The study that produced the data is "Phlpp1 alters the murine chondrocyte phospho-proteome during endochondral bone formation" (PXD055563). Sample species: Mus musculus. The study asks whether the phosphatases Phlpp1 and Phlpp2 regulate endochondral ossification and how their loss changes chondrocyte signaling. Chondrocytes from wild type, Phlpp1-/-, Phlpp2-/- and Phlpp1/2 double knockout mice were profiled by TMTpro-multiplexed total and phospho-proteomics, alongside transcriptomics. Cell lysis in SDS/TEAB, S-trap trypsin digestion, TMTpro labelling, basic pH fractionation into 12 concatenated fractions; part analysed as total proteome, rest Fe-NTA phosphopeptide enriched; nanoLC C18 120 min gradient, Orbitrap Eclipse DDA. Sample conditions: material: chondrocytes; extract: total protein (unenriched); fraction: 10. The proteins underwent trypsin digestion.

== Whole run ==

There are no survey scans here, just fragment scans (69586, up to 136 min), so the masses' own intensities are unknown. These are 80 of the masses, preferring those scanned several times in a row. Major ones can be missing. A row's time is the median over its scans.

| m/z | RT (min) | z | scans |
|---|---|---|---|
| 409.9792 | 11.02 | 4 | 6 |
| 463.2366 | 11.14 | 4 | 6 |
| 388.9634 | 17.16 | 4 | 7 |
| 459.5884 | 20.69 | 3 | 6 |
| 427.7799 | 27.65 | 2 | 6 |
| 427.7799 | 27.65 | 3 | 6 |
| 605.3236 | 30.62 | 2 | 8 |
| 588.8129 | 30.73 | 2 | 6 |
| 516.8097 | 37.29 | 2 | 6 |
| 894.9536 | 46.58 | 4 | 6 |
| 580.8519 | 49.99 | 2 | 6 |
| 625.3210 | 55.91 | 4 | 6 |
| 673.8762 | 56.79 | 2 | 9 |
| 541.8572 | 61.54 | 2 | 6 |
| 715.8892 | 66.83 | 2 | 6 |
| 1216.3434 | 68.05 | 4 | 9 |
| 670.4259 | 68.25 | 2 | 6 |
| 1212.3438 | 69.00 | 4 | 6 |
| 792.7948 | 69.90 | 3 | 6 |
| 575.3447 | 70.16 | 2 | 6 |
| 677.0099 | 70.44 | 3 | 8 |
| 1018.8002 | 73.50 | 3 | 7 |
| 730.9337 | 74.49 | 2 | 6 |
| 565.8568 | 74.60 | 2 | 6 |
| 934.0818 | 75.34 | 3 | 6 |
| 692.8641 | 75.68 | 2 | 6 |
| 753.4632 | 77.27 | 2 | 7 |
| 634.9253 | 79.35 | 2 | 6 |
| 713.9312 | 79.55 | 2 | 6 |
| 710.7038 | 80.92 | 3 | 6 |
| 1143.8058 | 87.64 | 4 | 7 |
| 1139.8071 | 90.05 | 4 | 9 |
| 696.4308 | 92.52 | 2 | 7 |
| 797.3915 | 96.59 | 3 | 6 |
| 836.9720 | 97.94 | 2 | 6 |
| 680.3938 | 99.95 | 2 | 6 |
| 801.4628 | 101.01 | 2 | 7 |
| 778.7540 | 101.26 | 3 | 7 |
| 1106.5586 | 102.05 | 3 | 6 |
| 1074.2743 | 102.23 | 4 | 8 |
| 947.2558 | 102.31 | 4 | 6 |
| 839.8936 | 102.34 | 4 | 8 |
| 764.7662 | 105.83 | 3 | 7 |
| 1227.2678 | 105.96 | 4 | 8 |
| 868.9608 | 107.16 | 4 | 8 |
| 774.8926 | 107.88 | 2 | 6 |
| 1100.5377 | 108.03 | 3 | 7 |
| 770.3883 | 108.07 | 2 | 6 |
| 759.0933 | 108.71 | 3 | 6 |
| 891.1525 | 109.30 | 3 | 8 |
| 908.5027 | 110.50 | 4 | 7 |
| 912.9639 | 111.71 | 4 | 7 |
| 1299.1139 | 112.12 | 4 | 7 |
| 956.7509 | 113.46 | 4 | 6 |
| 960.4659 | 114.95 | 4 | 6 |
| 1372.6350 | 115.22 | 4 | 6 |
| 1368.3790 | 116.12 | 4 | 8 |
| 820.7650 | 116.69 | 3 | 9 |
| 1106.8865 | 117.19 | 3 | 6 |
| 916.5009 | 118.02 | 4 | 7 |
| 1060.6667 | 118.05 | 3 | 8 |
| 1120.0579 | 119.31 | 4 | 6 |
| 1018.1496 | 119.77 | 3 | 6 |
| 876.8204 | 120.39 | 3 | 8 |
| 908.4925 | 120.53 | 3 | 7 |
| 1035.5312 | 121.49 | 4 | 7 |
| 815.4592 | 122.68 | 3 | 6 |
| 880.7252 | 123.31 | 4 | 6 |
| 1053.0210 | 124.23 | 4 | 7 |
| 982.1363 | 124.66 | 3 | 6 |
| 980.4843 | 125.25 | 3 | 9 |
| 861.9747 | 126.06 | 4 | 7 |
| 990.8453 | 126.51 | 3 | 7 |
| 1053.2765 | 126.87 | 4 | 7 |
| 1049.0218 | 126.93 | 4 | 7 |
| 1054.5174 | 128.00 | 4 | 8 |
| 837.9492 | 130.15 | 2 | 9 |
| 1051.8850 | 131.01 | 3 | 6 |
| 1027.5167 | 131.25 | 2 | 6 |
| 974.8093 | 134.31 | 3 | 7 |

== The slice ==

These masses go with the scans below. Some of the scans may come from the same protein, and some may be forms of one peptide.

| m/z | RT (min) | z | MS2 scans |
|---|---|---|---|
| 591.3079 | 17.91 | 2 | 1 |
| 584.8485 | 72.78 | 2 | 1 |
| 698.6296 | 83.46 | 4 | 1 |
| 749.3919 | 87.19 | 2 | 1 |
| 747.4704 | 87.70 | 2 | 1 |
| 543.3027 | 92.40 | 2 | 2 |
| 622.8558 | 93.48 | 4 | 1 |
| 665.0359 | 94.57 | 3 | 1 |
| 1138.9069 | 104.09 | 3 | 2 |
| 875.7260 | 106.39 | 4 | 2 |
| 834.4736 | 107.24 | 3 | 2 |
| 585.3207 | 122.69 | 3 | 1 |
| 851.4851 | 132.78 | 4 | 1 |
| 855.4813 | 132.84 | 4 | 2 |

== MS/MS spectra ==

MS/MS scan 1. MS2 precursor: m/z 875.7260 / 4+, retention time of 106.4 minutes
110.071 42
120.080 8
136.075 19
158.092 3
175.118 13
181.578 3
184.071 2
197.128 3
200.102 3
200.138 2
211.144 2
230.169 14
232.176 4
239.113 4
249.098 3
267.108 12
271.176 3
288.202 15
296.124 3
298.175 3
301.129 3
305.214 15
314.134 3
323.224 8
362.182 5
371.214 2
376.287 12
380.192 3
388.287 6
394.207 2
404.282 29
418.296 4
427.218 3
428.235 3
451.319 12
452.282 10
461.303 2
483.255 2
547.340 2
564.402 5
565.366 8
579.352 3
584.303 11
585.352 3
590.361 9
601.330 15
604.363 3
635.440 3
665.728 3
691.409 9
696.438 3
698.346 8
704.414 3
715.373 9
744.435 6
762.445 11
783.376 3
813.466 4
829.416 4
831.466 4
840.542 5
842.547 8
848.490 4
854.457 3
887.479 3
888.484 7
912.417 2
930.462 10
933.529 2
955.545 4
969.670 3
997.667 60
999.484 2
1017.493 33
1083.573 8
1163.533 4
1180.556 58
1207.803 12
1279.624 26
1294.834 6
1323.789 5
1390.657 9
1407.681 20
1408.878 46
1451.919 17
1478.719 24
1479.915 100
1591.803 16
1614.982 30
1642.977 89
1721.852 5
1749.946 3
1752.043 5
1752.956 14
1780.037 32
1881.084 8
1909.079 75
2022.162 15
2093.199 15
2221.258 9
Peptide: (+304.21)-FIK(+304.21)PLSNAYHELAQVYSTNNPSELR
Confidence: firm
Annotated peaks: 110.071 imm. H | 120.080 imm. F | 136.075 imm. Y | 158.092 y_1-NH3 | 175.118 y_1 | 200.102 int(AQ) | 211.144 int(PL) | 239.113 int(HE-CO) | 249.098 int(HE-H2O) | 267.108 int(HE) | 271.176 y_2-NH3 | 288.202 y_2 | 296.124 int(PSE-H2O) | 298.175 int(PLS) | 301.129 int(YH) | 305.214 cleaved tag | 314.134 int(PSE) | 362.182 int(HEL-H2O) | 380.192 int(HEL) | 427.218 int(PSEL) | 452.282 b_1 | 483.255 int(PLSNA) | 565.366 b_2 | 584.303 y_5-NH3 | 601.330 y_5 | 698.346 y_6-NH3 | 715.373 y_6 | 829.416 y_7 | 930.462 y_8 | 969.670 a_3 | 997.667 b_3 | 999.484 y_9-H2O | 1017.493 y_9 | 1163.533 y_10-NH3 | 1180.556 y_10 | 1207.803 b_5 | 1279.624 y_11 | 1294.834 b_6 | 1390.657 y_12-NH3 | 1407.681 y_12 | 1408.878 b_7 | 1451.919 a_8 | 1478.719 y_13 | 1479.915 b_8 | 1591.803 y_14 | 1614.982 a_9 | 1642.977 b_9 | 1752.043 a_10 | 1780.037 b_10 | 1881.084 a_11 | 1909.079 b_11 | 2022.162 b_12 | 2093.199 b_13 | 2221.258 b_14

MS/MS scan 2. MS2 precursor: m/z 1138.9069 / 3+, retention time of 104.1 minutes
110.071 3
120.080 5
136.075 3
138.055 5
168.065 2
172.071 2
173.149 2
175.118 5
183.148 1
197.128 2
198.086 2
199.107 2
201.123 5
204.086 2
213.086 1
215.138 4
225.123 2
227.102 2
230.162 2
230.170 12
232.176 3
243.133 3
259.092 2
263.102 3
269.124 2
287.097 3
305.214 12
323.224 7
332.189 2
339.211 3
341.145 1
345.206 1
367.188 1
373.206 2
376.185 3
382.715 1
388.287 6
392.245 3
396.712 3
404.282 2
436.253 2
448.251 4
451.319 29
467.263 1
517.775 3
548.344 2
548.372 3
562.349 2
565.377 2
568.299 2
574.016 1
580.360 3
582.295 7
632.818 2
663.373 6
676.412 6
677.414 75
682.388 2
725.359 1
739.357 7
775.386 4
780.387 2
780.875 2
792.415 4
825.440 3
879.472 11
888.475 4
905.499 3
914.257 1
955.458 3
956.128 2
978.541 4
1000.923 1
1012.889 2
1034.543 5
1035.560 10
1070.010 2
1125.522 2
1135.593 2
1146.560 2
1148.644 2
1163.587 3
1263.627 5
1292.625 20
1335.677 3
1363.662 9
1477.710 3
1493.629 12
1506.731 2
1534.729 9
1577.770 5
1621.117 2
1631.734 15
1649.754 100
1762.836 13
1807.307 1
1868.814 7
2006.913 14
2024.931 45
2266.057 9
Peptide: (+304.21)-SRDEIEEEANGDIFDIEIGVSDPEK(+304.21)
Confidence: firm
Annotated peaks: 120.080 imm. F | 172.071 int(NG) | 199.107 int(PE-CO) | 213.086 int(DP) | 215.138 int(EI-CO) | 225.123 int(EI-H2O) | 227.102 int(PE) | 243.133 int(EI) | 259.092 int(EE) | 263.102 int(FD) | 287.097 int(NGD) | 305.214 cleaved tag | 332.189 b_3^2 | 339.211 y_3^2 | 376.185 int(DIF) | 392.245 b_1 | 396.712 b_4^2 | 451.319 y_1 | 517.775 b_6^2 | 548.344 b_2 | 562.349 y_2-H2O | 580.360 y_2 | 582.295 b_7^2 | 663.373 b_3 | 677.414 y_3 | 739.357 b_10^2 | 775.386 b_4-NH3 | 792.415 b_4 | 879.472 y_5 | 888.475 b_5-NH3 | 905.499 b_5 | 955.458 b_14^2 | 978.541 y_6 | 1034.543 b_6 | 1035.560 y_7 | 1125.522 b_17-NH3^2 | 1135.593 a_7 | 1146.560 b_7-NH3 | 1148.644 y_8 | 1163.587 b_7 | 1292.625 b_8 | 1335.677 a_9 | 1363.662 b_9 | 1477.710 b_10 | 1506.731 a_11 | 1534.729 b_11 | 1631.734 b_12-H2O | 1649.754 b_12 | 1762.836 b_13 | 2006.913 b_15-H2O | 2024.931 b_15

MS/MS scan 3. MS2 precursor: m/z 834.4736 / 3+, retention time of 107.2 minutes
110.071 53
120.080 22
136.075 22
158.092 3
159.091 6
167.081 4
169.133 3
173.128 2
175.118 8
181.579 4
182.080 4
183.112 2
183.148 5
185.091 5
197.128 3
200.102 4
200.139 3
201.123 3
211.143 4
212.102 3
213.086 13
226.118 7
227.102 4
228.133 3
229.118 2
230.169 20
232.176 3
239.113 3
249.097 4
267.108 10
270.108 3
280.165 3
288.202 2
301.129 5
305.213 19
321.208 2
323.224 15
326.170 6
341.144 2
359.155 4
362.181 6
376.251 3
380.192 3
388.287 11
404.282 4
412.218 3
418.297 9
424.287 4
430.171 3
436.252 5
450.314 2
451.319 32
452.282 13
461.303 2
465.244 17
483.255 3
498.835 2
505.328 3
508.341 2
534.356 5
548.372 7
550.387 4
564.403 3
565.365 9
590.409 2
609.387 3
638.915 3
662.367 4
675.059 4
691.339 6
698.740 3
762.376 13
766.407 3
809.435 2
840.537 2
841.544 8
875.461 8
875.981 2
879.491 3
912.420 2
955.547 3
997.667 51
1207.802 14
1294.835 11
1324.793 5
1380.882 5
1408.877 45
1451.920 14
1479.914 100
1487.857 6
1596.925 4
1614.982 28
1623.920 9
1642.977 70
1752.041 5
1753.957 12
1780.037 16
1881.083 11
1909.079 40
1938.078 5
Against scan 1, this peptide measures about 998.48 Da lighter. Recurring here: scan 1's b_3, b_5, b_6, b_7, b_8, b_9, b_10 and b_11. Moved by the same mass: that scan's y_10 to 182.080 (y_1 here).
Peptide: (+304.21)-FIK(+304.21)PLSNAYHELAQVY
Confidence: firm
Annotated peaks: 110.071 imm. H | 120.080 imm. F | 136.075 imm. Y | 173.128 int(LS-CO) | 182.080 y_1 | 183.112 int(LS-H2O) | 183.148 int(PL-CO) | 200.102 int(AQ) | 200.139 int(QV-CO) | 201.123 int(LS) | 211.143 int(PL) | 228.133 int(QV) | 239.113 int(HE-CO) | 249.097 int(HE-H2O) | 267.108 int(HE) | 301.129 int(YH) | 305.213 cleaved tag | 362.181 int(HEL-H2O) | 380.192 int(HEL) | 412.218 int(PLSN) | 424.287 a_1 | 430.171 int(YHE) | 452.282 b_1 | 483.255 int(PLSNA) | 565.365 b_2 | 638.915 b_6-H2O^2 | 997.667 b_3 | 1207.802 b_5 | 1294.835 b_6 | 1380.882 a_7 | 1408.877 b_7 | 1451.920 a_8 | 1479.914 b_8 | 1614.982 a_9 | 1642.977 b_9 | 1752.041 a_10 | 1780.037 b_10 | 1881.083 a_11 | 1909.079 b_11

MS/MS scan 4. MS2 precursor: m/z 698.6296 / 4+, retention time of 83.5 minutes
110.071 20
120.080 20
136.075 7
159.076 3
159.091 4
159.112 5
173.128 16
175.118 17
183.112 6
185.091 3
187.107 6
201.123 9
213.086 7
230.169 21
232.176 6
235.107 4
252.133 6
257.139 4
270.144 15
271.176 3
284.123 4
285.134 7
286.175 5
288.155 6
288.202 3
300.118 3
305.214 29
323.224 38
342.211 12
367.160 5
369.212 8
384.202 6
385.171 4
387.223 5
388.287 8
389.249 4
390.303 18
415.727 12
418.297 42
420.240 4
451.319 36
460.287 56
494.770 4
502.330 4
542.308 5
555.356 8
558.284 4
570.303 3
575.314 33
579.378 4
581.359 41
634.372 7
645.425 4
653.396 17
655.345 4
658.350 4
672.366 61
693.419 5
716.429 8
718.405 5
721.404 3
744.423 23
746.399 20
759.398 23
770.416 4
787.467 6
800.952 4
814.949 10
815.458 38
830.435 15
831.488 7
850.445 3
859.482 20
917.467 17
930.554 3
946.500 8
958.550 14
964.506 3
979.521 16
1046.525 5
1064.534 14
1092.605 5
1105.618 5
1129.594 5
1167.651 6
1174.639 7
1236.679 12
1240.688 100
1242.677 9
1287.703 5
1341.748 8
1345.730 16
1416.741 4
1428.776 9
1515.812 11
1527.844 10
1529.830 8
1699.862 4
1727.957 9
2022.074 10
Peptide: (+304.21)-VTSVVFHPSQELVFSASPDATIR
Confidence: firm
Annotated peaks: 110.071 imm. H | 120.080 imm. F | 175.118 y_1 | 270.144 int(TSV-H2O) | 271.176 y_2-NH3 | 284.123 int(PDA) | 286.175 int(SVV) | 288.155 int(TSV) | 288.202 y_2 | 300.118 int(SPD) | 305.214 cleaved tag | 384.202 int(VFH) | 385.171 int(PDAT) | 387.223 int(TSVV) | 389.249 y_3 | 460.287 y_4 | 558.284 y_5-NH3 | 575.314 y_5 | 655.345 y_6-NH3 | 672.366 y_6 | 759.398 y_7 | 814.949 b_12^2 | 830.435 y_8 | 917.467 y_9 | 1046.525 y_10-H2O | 1064.534 y_10 | 1240.688 b_9-H2O | 1515.812 b_11 | 1699.862 y_16-H2O | 1727.957 b_13

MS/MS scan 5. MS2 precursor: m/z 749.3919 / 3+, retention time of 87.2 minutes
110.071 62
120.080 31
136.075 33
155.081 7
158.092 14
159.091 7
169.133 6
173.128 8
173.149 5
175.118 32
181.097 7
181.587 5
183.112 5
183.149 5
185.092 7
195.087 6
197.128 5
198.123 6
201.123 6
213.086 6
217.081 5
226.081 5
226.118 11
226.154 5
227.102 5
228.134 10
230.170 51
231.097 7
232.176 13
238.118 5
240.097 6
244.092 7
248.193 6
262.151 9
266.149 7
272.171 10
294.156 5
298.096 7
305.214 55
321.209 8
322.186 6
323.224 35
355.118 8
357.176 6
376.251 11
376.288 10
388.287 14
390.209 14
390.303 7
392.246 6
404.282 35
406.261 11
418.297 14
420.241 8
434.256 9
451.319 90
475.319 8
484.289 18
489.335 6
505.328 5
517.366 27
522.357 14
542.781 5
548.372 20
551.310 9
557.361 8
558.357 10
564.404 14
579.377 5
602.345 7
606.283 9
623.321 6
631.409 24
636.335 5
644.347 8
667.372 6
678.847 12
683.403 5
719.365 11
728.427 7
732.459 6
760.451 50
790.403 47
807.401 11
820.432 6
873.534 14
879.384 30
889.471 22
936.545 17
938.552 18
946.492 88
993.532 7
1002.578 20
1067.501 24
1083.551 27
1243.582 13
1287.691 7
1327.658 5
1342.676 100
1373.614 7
Peptide: (+304.21)-VLNELEC(+57.02)HGVALSEQSR picked at isotope +1
Confidence: firm
Annotated peaks: 110.071 imm. H | 158.092 y_1-NH3 | 175.118 y_1 | 228.134 int(GVA) | 262.151 y_2 | 294.156 int(HGV) | 305.214 cleaved tag | 355.118 int(C(+57.02)HG) | 357.176 int(LNE) | 376.288 a_1 | 390.209 y_3 | 404.282 b_1 | 517.366 b_2 | 606.283 y_5 | 631.409 b_3 | 678.847 b_9^2 | 719.365 y_6 | 732.459 a_4 | 760.451 b_4 | 790.403 y_7 | 873.534 b_5 | 889.471 y_8 | 946.492 y_9 | 1002.578 b_6 | 1083.551 y_10 | 1243.582 y_11

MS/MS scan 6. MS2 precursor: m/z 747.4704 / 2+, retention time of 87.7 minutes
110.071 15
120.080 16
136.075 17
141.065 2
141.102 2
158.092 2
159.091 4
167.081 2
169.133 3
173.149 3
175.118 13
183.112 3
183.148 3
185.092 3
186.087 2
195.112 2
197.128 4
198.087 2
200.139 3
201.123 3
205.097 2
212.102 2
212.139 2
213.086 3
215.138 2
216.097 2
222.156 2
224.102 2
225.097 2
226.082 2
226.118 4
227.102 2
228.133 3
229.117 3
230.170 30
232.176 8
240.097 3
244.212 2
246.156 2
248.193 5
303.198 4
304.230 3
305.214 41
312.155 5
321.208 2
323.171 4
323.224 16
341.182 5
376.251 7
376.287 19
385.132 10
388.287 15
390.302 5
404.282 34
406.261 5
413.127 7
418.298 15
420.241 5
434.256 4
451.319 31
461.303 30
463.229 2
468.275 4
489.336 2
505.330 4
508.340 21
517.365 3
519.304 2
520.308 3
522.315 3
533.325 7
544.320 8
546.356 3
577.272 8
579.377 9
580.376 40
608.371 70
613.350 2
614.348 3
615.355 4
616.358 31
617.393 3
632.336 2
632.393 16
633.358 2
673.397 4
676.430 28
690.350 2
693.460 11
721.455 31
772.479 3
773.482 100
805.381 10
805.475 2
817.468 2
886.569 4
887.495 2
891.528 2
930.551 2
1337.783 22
Peptide: (+304.21)-VGFLPPAGK(+304.21)
Confidence: firm
Annotated peaks: 120.080 imm. F | 195.112 int(PP) | 205.097 int(GF) | 226.118 int(PAG) | 305.214 cleaved tag | 323.171 int(PPAG) | 376.287 a_1 | 404.282 b_1 | 451.319 y_1 | 461.303 b_2 | 508.340 y_2 | 579.377 y_3 | 580.376 a_3 | 608.371 b_3 | 676.430 y_4 | 693.460 a_4 | 721.455 b_4 | 773.482 y_5 | 886.569 y_6

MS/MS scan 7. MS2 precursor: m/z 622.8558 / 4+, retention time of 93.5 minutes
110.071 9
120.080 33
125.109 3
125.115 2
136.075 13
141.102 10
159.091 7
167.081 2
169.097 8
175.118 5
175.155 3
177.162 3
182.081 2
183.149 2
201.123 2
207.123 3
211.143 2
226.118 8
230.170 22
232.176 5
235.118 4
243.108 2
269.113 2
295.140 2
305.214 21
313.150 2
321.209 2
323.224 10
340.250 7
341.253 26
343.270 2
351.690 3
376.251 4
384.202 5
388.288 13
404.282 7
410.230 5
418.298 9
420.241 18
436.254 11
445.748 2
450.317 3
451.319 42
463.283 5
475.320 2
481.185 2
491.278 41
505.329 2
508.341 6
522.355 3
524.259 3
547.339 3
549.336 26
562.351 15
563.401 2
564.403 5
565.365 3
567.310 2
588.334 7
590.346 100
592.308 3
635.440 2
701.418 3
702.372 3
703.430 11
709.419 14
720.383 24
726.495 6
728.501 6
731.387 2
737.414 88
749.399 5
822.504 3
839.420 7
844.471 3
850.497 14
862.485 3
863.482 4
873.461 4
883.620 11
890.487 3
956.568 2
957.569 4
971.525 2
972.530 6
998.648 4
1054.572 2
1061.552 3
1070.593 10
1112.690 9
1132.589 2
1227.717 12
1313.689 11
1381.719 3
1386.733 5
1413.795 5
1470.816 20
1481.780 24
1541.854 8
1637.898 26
Peptide: (+304.21)-DAVFIPAGWDNDK(+304.21)K(+304.21)
Confidence: firm
Annotated peaks: 120.080 imm. F | 141.102 int(PA-CO) | 159.091 imm. W | 169.097 int(PA) | 183.149 int(IP-CO) | 211.143 int(IP) | 226.118 int(PAG) | 305.214 cleaved tag | 420.241 b_1 | 451.319 y_1 | 463.283 a_2 | 491.278 b_2 | 562.351 a_3 | 590.346 b_3 | 709.419 a_4 | 737.414 b_4 | 822.504 a_5 | 850.497 b_5 | 883.620 y_2 | 998.648 y_3 | 1112.690 y_4 | 1227.717 y_5 | 1413.795 y_6 | 1470.816 y_7 | 1541.854 y_8

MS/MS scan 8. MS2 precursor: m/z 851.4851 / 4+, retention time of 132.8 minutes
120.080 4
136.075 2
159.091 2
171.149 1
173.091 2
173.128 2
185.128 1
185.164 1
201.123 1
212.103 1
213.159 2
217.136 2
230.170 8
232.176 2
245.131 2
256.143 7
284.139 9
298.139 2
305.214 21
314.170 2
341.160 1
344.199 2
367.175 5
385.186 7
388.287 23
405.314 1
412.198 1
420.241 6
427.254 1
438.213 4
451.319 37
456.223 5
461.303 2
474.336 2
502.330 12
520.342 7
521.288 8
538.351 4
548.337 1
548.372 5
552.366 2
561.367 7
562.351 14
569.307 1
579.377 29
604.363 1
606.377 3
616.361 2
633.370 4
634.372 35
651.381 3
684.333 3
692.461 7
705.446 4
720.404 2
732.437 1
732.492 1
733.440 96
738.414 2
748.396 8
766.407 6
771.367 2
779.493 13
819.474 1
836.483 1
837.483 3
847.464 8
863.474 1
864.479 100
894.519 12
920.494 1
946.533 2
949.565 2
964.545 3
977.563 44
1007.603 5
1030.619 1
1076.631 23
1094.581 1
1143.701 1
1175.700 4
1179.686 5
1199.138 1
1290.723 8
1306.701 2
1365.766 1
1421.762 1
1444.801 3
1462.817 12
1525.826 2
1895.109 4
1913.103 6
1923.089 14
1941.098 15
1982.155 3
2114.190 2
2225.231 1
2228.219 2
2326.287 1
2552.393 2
Peptide: (+304.21)-DTLVMLVVDMSK(+304.21)PWTALDSLQK(+304.21)
Confidence: firm
Annotated peaks: 159.091 imm. W | 173.091 int(TA) | 173.128 int(SL-CO) | 185.128 int(AL) | 185.164 int(LV-CO) | 201.123 int(SL) | 213.159 int(LV) | 217.136 int(ML-CO) | 245.131 int(ML) | 256.143 int(PW-CO) | 284.139 int(PW) | 305.214 cleaved tag | 314.170 int(VVD) | 344.199 int(LVM) | 367.175 int(PWT-H2O) | 385.186 int(PWT) | 420.241 b_1 | 427.254 int(LVVD) | 451.319 y_1 | 456.223 int(PWTA) | 502.330 int(SK(+304.21)-H2O) | 520.342 int(SK(+304.21)) | 521.288 b_2 | 561.367 y_2-H2O | 562.351 y_2-NH3 | 569.307 int(PWTAL) | 579.377 y_2 | 606.377 a_3 | 616.361 b_3-H2O | 633.370 int(MSK(+304.21)-H2O) | 634.372 b_3 | 651.381 int(MSK(+304.21)) | 684.333 int(PWTALD) | 692.461 y_3 | 705.446 a_4 | 733.440 b_4 | 766.407 int(DMSK(+304.21)) | 779.493 y_4 | 836.483 a_5 | 864.479 b_5 | 894.519 y_5 | 949.565 a_6 | 977.563 b_6 | 1007.603 y_6 | 1076.631 b_7 | 1175.700 b_8 | 1179.686 y_8 | 1290.723 b_9 | 1365.766 y_9 | 1421.762 b_10 | 1444.801 y_10-H2O | 1462.817 y_10 | 1895.109 y_11 | 1913.103 a_12 | 1923.089 b_12-H2O | 1941.098 b_12 | 1982.155 y_12 | 2228.219 y_14

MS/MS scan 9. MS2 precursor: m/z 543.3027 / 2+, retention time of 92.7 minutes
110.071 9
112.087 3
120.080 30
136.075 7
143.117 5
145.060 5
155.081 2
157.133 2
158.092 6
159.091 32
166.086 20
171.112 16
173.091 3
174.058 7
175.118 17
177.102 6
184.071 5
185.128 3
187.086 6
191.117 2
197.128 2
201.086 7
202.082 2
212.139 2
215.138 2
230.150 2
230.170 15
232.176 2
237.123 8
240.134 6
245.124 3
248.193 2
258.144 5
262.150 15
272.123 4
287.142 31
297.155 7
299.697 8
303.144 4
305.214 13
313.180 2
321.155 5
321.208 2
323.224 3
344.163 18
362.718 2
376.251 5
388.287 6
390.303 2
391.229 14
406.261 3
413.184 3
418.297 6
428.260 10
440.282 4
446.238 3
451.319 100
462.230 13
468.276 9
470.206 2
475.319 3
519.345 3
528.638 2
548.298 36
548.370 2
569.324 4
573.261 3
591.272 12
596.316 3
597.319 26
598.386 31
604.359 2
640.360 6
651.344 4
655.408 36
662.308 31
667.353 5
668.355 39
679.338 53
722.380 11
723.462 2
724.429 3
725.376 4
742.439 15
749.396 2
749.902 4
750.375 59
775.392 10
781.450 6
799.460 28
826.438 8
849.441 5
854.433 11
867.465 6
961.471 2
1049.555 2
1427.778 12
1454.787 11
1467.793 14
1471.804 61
Peptide: (+42.01)-MLGSGFK(+304.21)
Confidence: firm
Annotated peaks: 120.080 imm. F | 174.058 b_1 | 184.071 int(GSG-H2O) | 202.082 int(GSG) | 240.134 int(LGS-H2O) | 258.144 int(LGS) | 287.142 b_2 | 305.214 cleaved tag | 344.163 b_3 | 362.718 y_4-H2O^2 | 391.229 y_5-H2O^2 | 413.184 b_4-H2O | 451.319 y_1 | 470.206 b_5-H2O | 598.386 y_2 | 655.408 y_3 | 724.429 y_4-H2O | 742.439 y_4 | 781.450 y_5-H2O | 799.460 y_5

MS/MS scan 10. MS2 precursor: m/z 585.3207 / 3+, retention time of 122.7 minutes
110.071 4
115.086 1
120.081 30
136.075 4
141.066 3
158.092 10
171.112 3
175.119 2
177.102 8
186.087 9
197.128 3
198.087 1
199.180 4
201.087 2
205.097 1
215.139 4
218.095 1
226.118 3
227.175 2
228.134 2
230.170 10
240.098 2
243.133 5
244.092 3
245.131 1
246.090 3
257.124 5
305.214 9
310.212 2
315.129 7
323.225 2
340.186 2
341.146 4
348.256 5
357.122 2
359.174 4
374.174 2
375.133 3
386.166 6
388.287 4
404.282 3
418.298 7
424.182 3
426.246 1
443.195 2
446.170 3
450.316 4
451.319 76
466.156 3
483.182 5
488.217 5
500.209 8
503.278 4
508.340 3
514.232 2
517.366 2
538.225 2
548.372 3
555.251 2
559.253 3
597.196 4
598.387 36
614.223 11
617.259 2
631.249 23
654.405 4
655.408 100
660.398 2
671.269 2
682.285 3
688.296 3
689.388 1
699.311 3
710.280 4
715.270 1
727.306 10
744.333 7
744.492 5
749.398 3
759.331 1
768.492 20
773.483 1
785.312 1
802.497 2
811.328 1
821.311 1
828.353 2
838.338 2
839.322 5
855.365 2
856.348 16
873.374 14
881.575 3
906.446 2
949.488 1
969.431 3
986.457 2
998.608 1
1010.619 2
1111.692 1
Peptide: NAAENMLEILGFK(+304.21)
Confidence: firm
Annotated peaks: 120.081 imm. F | 158.092 a_2 | 171.112 int(LG) | 177.102 int(GF-CO) | 186.087 b_2 | 199.180 int(IL-CO) | 201.087 int(AE) | 205.097 int(GF) | 215.139 int(LE-CO) | 218.095 int(NM-CO) | 227.175 int(IL) | 240.098 b_3-NH3 | 243.133 int(LE) | 244.092 int(EN) | 245.131 int(ML) | 246.090 int(NM) | 257.124 b_3 | 305.214 cleaved tag | 315.129 int(AEN) | 357.122 int(ENM-H2O) | 359.174 int(NML) | 374.174 int(MLE) | 375.133 int(ENM) | 386.166 b_4 | 446.170 int(AENM) | 451.319 y_1 | 483.182 b_5-NH3 | 488.217 int(ENML) | 500.209 b_5 | 598.387 y_2 | 614.223 b_6-NH3 | 631.249 b_6 | 655.408 y_3 | 727.306 b_7-NH3 | 744.333 b_7 | 768.492 y_4 | 855.365 b_8-H2O | 856.348 b_8-NH3 | 873.374 b_8 | 881.575 y_5 | 969.431 b_9-NH3 | 986.457 b_9 | 1010.619 y_6

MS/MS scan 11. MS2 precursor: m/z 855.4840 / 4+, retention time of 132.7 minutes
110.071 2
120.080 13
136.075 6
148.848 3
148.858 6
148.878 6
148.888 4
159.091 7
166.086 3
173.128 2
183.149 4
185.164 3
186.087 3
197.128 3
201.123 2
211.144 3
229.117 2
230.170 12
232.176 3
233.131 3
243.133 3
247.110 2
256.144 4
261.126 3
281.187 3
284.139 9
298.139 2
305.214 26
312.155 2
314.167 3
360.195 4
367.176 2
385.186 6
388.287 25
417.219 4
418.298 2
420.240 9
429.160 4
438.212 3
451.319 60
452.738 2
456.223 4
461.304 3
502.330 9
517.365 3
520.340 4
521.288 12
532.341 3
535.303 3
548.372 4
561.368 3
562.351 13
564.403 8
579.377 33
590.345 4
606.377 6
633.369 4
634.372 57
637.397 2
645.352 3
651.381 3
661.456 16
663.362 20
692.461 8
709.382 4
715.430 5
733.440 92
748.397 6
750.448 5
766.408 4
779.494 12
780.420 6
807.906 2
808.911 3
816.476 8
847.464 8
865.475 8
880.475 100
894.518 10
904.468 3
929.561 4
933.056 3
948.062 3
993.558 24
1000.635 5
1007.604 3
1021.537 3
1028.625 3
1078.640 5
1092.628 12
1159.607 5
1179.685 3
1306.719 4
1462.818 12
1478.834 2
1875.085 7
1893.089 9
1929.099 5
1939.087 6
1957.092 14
Against scan 8, the neutral mass is about 16.00 Da heavier. Shared peaks include that scan's y_1, y_2, y_3, y_4, y_5, y_6, y_8 and y_10. Shifted by that mass: scan 8's b_5 to 880.475, b_6 to 993.558, b_7 to 1092.628, b_9 to 1306.719, b_12 to 1957.092.
Peptide: (+304.21)-DTLVM(+15.99)LVVDMSK(+304.21)PWTALDSLQK(+304.21)
Confidence: firm
Annotated peaks: 159.091 imm. W | 173.128 int(SL-CO) | 201.123 int(SL) | 229.117 int(LD) | 233.131 int(M(+15.99)L-CO) | 247.110 int(VM(+15.99)) | 256.144 int(PW-CO) | 261.126 int(M(+15.99)L) | 284.139 int(PW) | 305.214 cleaved tag | 360.195 int(LVM(+15.99)) | 367.176 int(PWT-H2O) | 385.186 int(PWT) | 420.240 b_1 | 451.319 y_1 | 456.223 int(PWTA) | 502.330 int(SK(+304.21)-H2O) | 520.340 int(SK(+304.21)) | 521.288 b_2 | 561.368 y_2-H2O | 562.351 y_2-NH3 | 579.377 y_2 | 590.345 y_8^2 | 606.377 a_3 | 633.369 int(MSK(+304.21)-H2O) | 634.372 b_3 | 651.381 int(MSK(+304.21)) | 692.461 y_3 | 715.430 b_4-H2O | 733.440 b_4 | 766.408 int(DMSK(+304.21)) | 779.494 y_4 | 816.476 b_5-CH4SO | 880.475 b_5 | 894.518 y_5 | 929.561 b_6-CH4SO | 948.062 y_11^2 | 993.558 b_6 | 1007.604 y_6 | 1028.625 b_7-CH4SO | 1078.640 y_7 | 1092.628 b_7 | 1179.685 y_8 | 1306.719 b_9 | 1462.818 y_10 | 1893.089 b_12-CH4SO | 1929.099 a_12 | 1939.087 b_12-H2O | 1957.092 b_12

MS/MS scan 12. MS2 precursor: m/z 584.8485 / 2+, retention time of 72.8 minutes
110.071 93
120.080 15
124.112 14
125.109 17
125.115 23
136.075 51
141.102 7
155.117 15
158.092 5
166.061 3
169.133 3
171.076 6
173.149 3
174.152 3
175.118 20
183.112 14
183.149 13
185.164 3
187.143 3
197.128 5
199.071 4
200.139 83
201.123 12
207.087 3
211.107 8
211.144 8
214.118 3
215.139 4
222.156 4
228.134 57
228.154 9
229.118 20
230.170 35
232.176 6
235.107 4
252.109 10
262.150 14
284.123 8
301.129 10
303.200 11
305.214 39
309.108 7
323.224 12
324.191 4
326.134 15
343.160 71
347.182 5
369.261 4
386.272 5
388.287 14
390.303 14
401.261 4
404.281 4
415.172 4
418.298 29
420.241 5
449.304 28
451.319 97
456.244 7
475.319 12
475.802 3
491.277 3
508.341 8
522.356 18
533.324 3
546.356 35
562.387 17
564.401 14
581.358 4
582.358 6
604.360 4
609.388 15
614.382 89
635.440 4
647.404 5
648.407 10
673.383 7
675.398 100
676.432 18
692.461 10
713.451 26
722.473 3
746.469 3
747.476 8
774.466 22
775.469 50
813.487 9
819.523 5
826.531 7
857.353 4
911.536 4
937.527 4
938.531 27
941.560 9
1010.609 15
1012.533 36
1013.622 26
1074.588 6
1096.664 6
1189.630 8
Peptide: NIDLVYK(+304.21)
Confidence: good
Annotated peaks: 136.075 imm. Y | 200.139 a_2 | 211.107 b_2-NH3 | 228.134 b_2 | 305.214 cleaved tag | 326.134 b_3-NH3 | 343.160 b_3 | 451.319 y_1 | 456.244 b_4 | 614.382 y_2 | 713.451 y_3 | 826.531 y_4 | 941.560 y_5

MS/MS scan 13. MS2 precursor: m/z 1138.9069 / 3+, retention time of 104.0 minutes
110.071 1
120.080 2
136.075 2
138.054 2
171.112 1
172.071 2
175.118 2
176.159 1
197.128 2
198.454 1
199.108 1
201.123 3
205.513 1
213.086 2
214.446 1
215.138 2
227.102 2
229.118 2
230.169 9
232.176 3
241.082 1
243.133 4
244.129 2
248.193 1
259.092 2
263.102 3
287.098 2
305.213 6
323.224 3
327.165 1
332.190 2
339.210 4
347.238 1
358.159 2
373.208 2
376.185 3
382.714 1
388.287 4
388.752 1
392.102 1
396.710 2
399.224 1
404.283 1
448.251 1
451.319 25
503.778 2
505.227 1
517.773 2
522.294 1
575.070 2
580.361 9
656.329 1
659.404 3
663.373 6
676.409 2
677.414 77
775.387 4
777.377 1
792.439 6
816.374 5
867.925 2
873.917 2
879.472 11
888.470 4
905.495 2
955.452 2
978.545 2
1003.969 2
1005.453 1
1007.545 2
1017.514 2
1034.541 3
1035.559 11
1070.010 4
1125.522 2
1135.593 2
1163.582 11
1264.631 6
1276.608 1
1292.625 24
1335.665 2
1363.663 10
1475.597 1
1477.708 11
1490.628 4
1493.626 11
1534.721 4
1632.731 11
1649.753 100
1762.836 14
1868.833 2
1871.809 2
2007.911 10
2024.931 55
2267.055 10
Same precursor as scan 2 and at about the same time. Recurring here: that scan's b_15, y_1, y_2, y_3, y_3^2, y_5, y_6 and y_7.
Peptide: (+304.21)-SRDEIEEEANGDIFDIEIGVSDPEK(+304.21)
Confidence: firm
Annotated peaks: 120.080 imm. F | 171.112 int(IG) | 172.071 int(NG) | 199.108 int(PE-CO) | 201.123 int(DI-CO) | 213.086 int(DP) | 215.138 int(EI-CO) | 227.102 int(PE) | 229.118 int(DI) | 241.082 int(EE-H2O) | 243.133 int(EI) | 244.129 int(GVS) | 259.092 int(EE) | 263.102 int(FD) | 287.098 int(NGD) | 305.213 cleaved tag | 332.190 b_3^2 | 339.210 y_3^2 | 358.159 int(DEI) | 376.185 int(DIF) | 396.710 b_4^2 | 399.224 int(EIGV) | 451.319 y_1 | 505.227 int(FDIE) | 517.773 b_6^2 | 580.361 y_2 | 659.404 y_3-H2O | 663.373 b_3 | 677.414 y_3 | 775.387 b_4-NH3 | 792.439 y_4 | 816.374 b_12-H2O^2 | 879.472 y_5 | 888.470 b_5-NH3 | 905.495 b_5 | 955.452 b_14^2 | 978.545 y_6 | 1003.969 b_15-H2O^2 | 1017.514 b_6-NH3 | 1034.541 b_6 | 1035.559 y_7 | 1125.522 b_17-NH3^2 | 1135.593 a_7 | 1163.582 b_7 | 1264.631 a_8 | 1292.625 b_8 | 1335.665 a_9 | 1363.663 b_9 | 1477.708 b_10 | 1534.721 b_11 | 1632.731 b_12-NH3 | 1649.753 b_12 | 1762.836 b_13 | 2007.911 b_15-NH3 | 2024.931 b_15 | 2267.055 b_17

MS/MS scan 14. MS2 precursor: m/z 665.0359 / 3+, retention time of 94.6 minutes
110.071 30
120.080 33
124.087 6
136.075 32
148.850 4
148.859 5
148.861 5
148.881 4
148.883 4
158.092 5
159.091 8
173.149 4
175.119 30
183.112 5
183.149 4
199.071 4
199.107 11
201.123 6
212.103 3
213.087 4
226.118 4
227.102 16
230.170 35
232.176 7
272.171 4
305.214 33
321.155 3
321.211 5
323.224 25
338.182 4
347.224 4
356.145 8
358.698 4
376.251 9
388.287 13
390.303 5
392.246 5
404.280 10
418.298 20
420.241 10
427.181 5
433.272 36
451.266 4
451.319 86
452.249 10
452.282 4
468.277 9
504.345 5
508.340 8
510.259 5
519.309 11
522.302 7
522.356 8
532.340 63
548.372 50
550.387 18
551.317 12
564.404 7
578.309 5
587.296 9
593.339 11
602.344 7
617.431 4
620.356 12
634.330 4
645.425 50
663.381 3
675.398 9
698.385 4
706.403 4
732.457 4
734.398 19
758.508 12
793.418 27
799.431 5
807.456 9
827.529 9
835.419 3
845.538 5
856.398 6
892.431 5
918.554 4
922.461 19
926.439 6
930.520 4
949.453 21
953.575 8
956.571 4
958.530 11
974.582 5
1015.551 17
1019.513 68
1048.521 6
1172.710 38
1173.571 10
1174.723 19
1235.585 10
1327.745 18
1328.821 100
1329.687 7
Peptide: (+304.21)-QVLLSEPQ(+0.98)EAAALYR
Confidence: firm
Annotated peaks: 136.075 imm. Y | 158.092 y_1-NH3 | 175.119 y_1 | 305.214 cleaved tag | 321.155 y_2-NH3 | 338.182 y_2 | 356.145 int(EPQ(+0.98)) | 427.181 int(PQ(+0.98)EA) | 433.272 b_1 | 451.266 y_3 | 504.345 a_2 | 510.259 y_9^2 | 522.302 y_4 | 532.340 b_2 | 593.339 y_5 | 617.431 a_3 | 645.425 b_3 | 758.508 b_4 | 793.418 y_7 | 827.529 b_5-H2O | 845.538 b_5 | 922.461 y_8 | 956.571 b_6-H2O | 974.582 b_6 | 1019.513 y_9 | 1235.585 y_11

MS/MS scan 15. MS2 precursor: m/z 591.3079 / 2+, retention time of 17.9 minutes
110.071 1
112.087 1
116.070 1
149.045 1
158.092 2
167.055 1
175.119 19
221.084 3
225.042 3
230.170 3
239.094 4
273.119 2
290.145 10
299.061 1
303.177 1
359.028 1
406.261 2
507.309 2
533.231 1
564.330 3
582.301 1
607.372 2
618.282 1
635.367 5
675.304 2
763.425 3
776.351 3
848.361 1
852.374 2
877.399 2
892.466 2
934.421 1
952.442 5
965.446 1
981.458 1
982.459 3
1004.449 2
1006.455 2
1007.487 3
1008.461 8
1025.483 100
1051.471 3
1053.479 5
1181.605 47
Peptide: (+304.21)-TTGAQEDR
Confidence: firm
Annotated peaks: 112.087 imm. R-NH3 | 158.092 y_1-NH3 | 175.119 y_1 | 273.119 y_2-NH3 | 290.145 y_2 | 406.261 b_1 | 507.309 b_2 | 564.330 b_3 | 582.301 parent-H2O^2 | 607.372 a_4 | 618.282 y_5 | 635.367 b_4 | 675.304 y_6 | 763.425 b_5 | 776.351 y_7 | 892.466 b_6 | 1007.487 b_7 | 1181.605 parent

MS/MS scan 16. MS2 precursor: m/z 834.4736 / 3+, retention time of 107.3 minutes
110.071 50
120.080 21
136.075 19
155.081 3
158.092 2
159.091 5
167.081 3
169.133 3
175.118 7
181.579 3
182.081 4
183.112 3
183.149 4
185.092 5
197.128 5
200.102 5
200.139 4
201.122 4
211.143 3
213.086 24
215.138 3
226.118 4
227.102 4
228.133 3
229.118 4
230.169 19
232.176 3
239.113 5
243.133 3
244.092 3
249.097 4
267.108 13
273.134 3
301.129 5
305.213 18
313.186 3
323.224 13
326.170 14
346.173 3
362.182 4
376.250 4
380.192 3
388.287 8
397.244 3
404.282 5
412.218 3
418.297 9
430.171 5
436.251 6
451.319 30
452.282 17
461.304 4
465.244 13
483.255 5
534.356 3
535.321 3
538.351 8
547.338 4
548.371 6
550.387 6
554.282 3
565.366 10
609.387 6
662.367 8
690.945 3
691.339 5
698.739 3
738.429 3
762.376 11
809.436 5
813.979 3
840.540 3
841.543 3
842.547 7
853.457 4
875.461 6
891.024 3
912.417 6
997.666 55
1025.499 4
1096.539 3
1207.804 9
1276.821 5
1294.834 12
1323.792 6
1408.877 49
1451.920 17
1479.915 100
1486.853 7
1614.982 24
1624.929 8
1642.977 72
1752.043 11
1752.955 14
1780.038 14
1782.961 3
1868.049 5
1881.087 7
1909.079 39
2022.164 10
Same precursor as scan 3 and at about the same time. Shared peaks include scan 3's b_5, b_6, b_7, b_8, b_9, b_10, b_11 and y_1.
Peptide: (+304.21)-FIK(+304.21)PLSNAYHELAQVY
Confidence: firm
Annotated peaks: 110.071 imm. H | 120.080 imm. F | 136.075 imm. Y | 182.081 y_1 | 183.112 int(LS-H2O) | 183.149 int(PL-CO) | 200.102 int(AQ) | 200.139 int(QV-CO) | 201.122 int(LS) | 211.143 int(PL) | 215.138 int(EL-CO) | 228.133 int(QV) | 239.113 int(HE-CO) | 243.133 int(EL) | 249.097 int(HE-H2O) | 267.108 int(HE) | 273.134 int(YH-CO) | 301.129 int(YH) | 305.213 cleaved tag | 313.186 int(LAQ) | 362.182 int(HEL-H2O) | 380.192 int(HEL) | 412.218 int(PLSN) | 430.171 int(YHE) | 452.282 b_1 | 483.255 int(PLSNA) | 565.366 b_2 | 997.666 b_3 | 1207.804 b_5 | 1276.821 b_6-H2O | 1294.834 b_6 | 1408.877 b_7 | 1451.920 a_8 | 1479.915 b_8 | 1614.982 a_9 | 1642.977 b_9 | 1752.043 a_10 | 1780.038 b_10 | 1881.087 a_11 | 1909.079 b_11 | 2022.164 b_12

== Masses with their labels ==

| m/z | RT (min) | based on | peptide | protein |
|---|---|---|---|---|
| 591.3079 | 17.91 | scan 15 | (+304.21)-TTGAQEDR | Dync1li1 |
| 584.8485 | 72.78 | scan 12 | NIDLVYK(+304.21) | Dync1li1 |
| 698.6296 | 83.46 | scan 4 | (+304.21)-VTSVVFHPSQELVFSASPDATIR | Prpf19 |
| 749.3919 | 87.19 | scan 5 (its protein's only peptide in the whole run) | (+304.21)-VLNELEC(+57.02)HGVALSEQSR picked at isotope +1 | Fchsd2 (rests on one peptide) |
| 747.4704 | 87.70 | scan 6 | (+304.21)-VGFLPPAGK(+304.21) | Apeh |
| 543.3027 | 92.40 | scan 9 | (+42.01)-MLGSGFK(+304.21) | Ist1 |
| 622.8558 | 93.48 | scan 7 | (+304.21)-DAVFIPAGWDNDK(+304.21)K(+304.21) | Dync1li1 |
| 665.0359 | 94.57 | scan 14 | (+304.21)-QVLLSEPQ(+0.98)EAAALYR | Apeh |
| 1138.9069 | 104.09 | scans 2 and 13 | (+304.21)-SRDEIEEEANGDIFDIEIGVSDPEK(+304.21) | Snx2 |
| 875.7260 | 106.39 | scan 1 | (+304.21)-FIK(+304.21)PLSNAYHELAQVYSTNNPSELR | Cops3 |
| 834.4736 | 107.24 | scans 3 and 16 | (+304.21)-FIK(+304.21)PLSNAYHELAQVY | Cops3 |
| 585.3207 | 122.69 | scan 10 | NAAENMLEILGFK(+304.21) | Stau1 |
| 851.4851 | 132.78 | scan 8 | (+304.21)-DTLVMLVVDMSK(+304.21)PWTALDSLQK(+304.21) | Dync1li1 |
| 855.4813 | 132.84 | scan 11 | (+304.21)-DTLVM(+15.99)LVVDMSK(+304.21)PWTALDSLQK(+304.21) | Dync1li1 |

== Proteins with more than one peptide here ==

- Scans 1, 3 and 16: 2 peptides of COP9 signalosome complex subunit 3 (Cops3, O88543). These scans cover residues 252-276 of its 423 residues.
- Scans 6 and 14: 2 peptides of Acylamino-acid-releasing enzyme (Apeh, Q8R146). These scans cover residues 4-18 and 435-443 of its 732 residues.
- Scans 7, 8, 11, 12 and 15: 4 peptides of Cytoplasmic dynein 1 light intermediate chain 1 (Dync1li1, Q8R1Q8). These scans cover residues 143-164, 212-219, 292-298 and 319-332 of its 523 residues.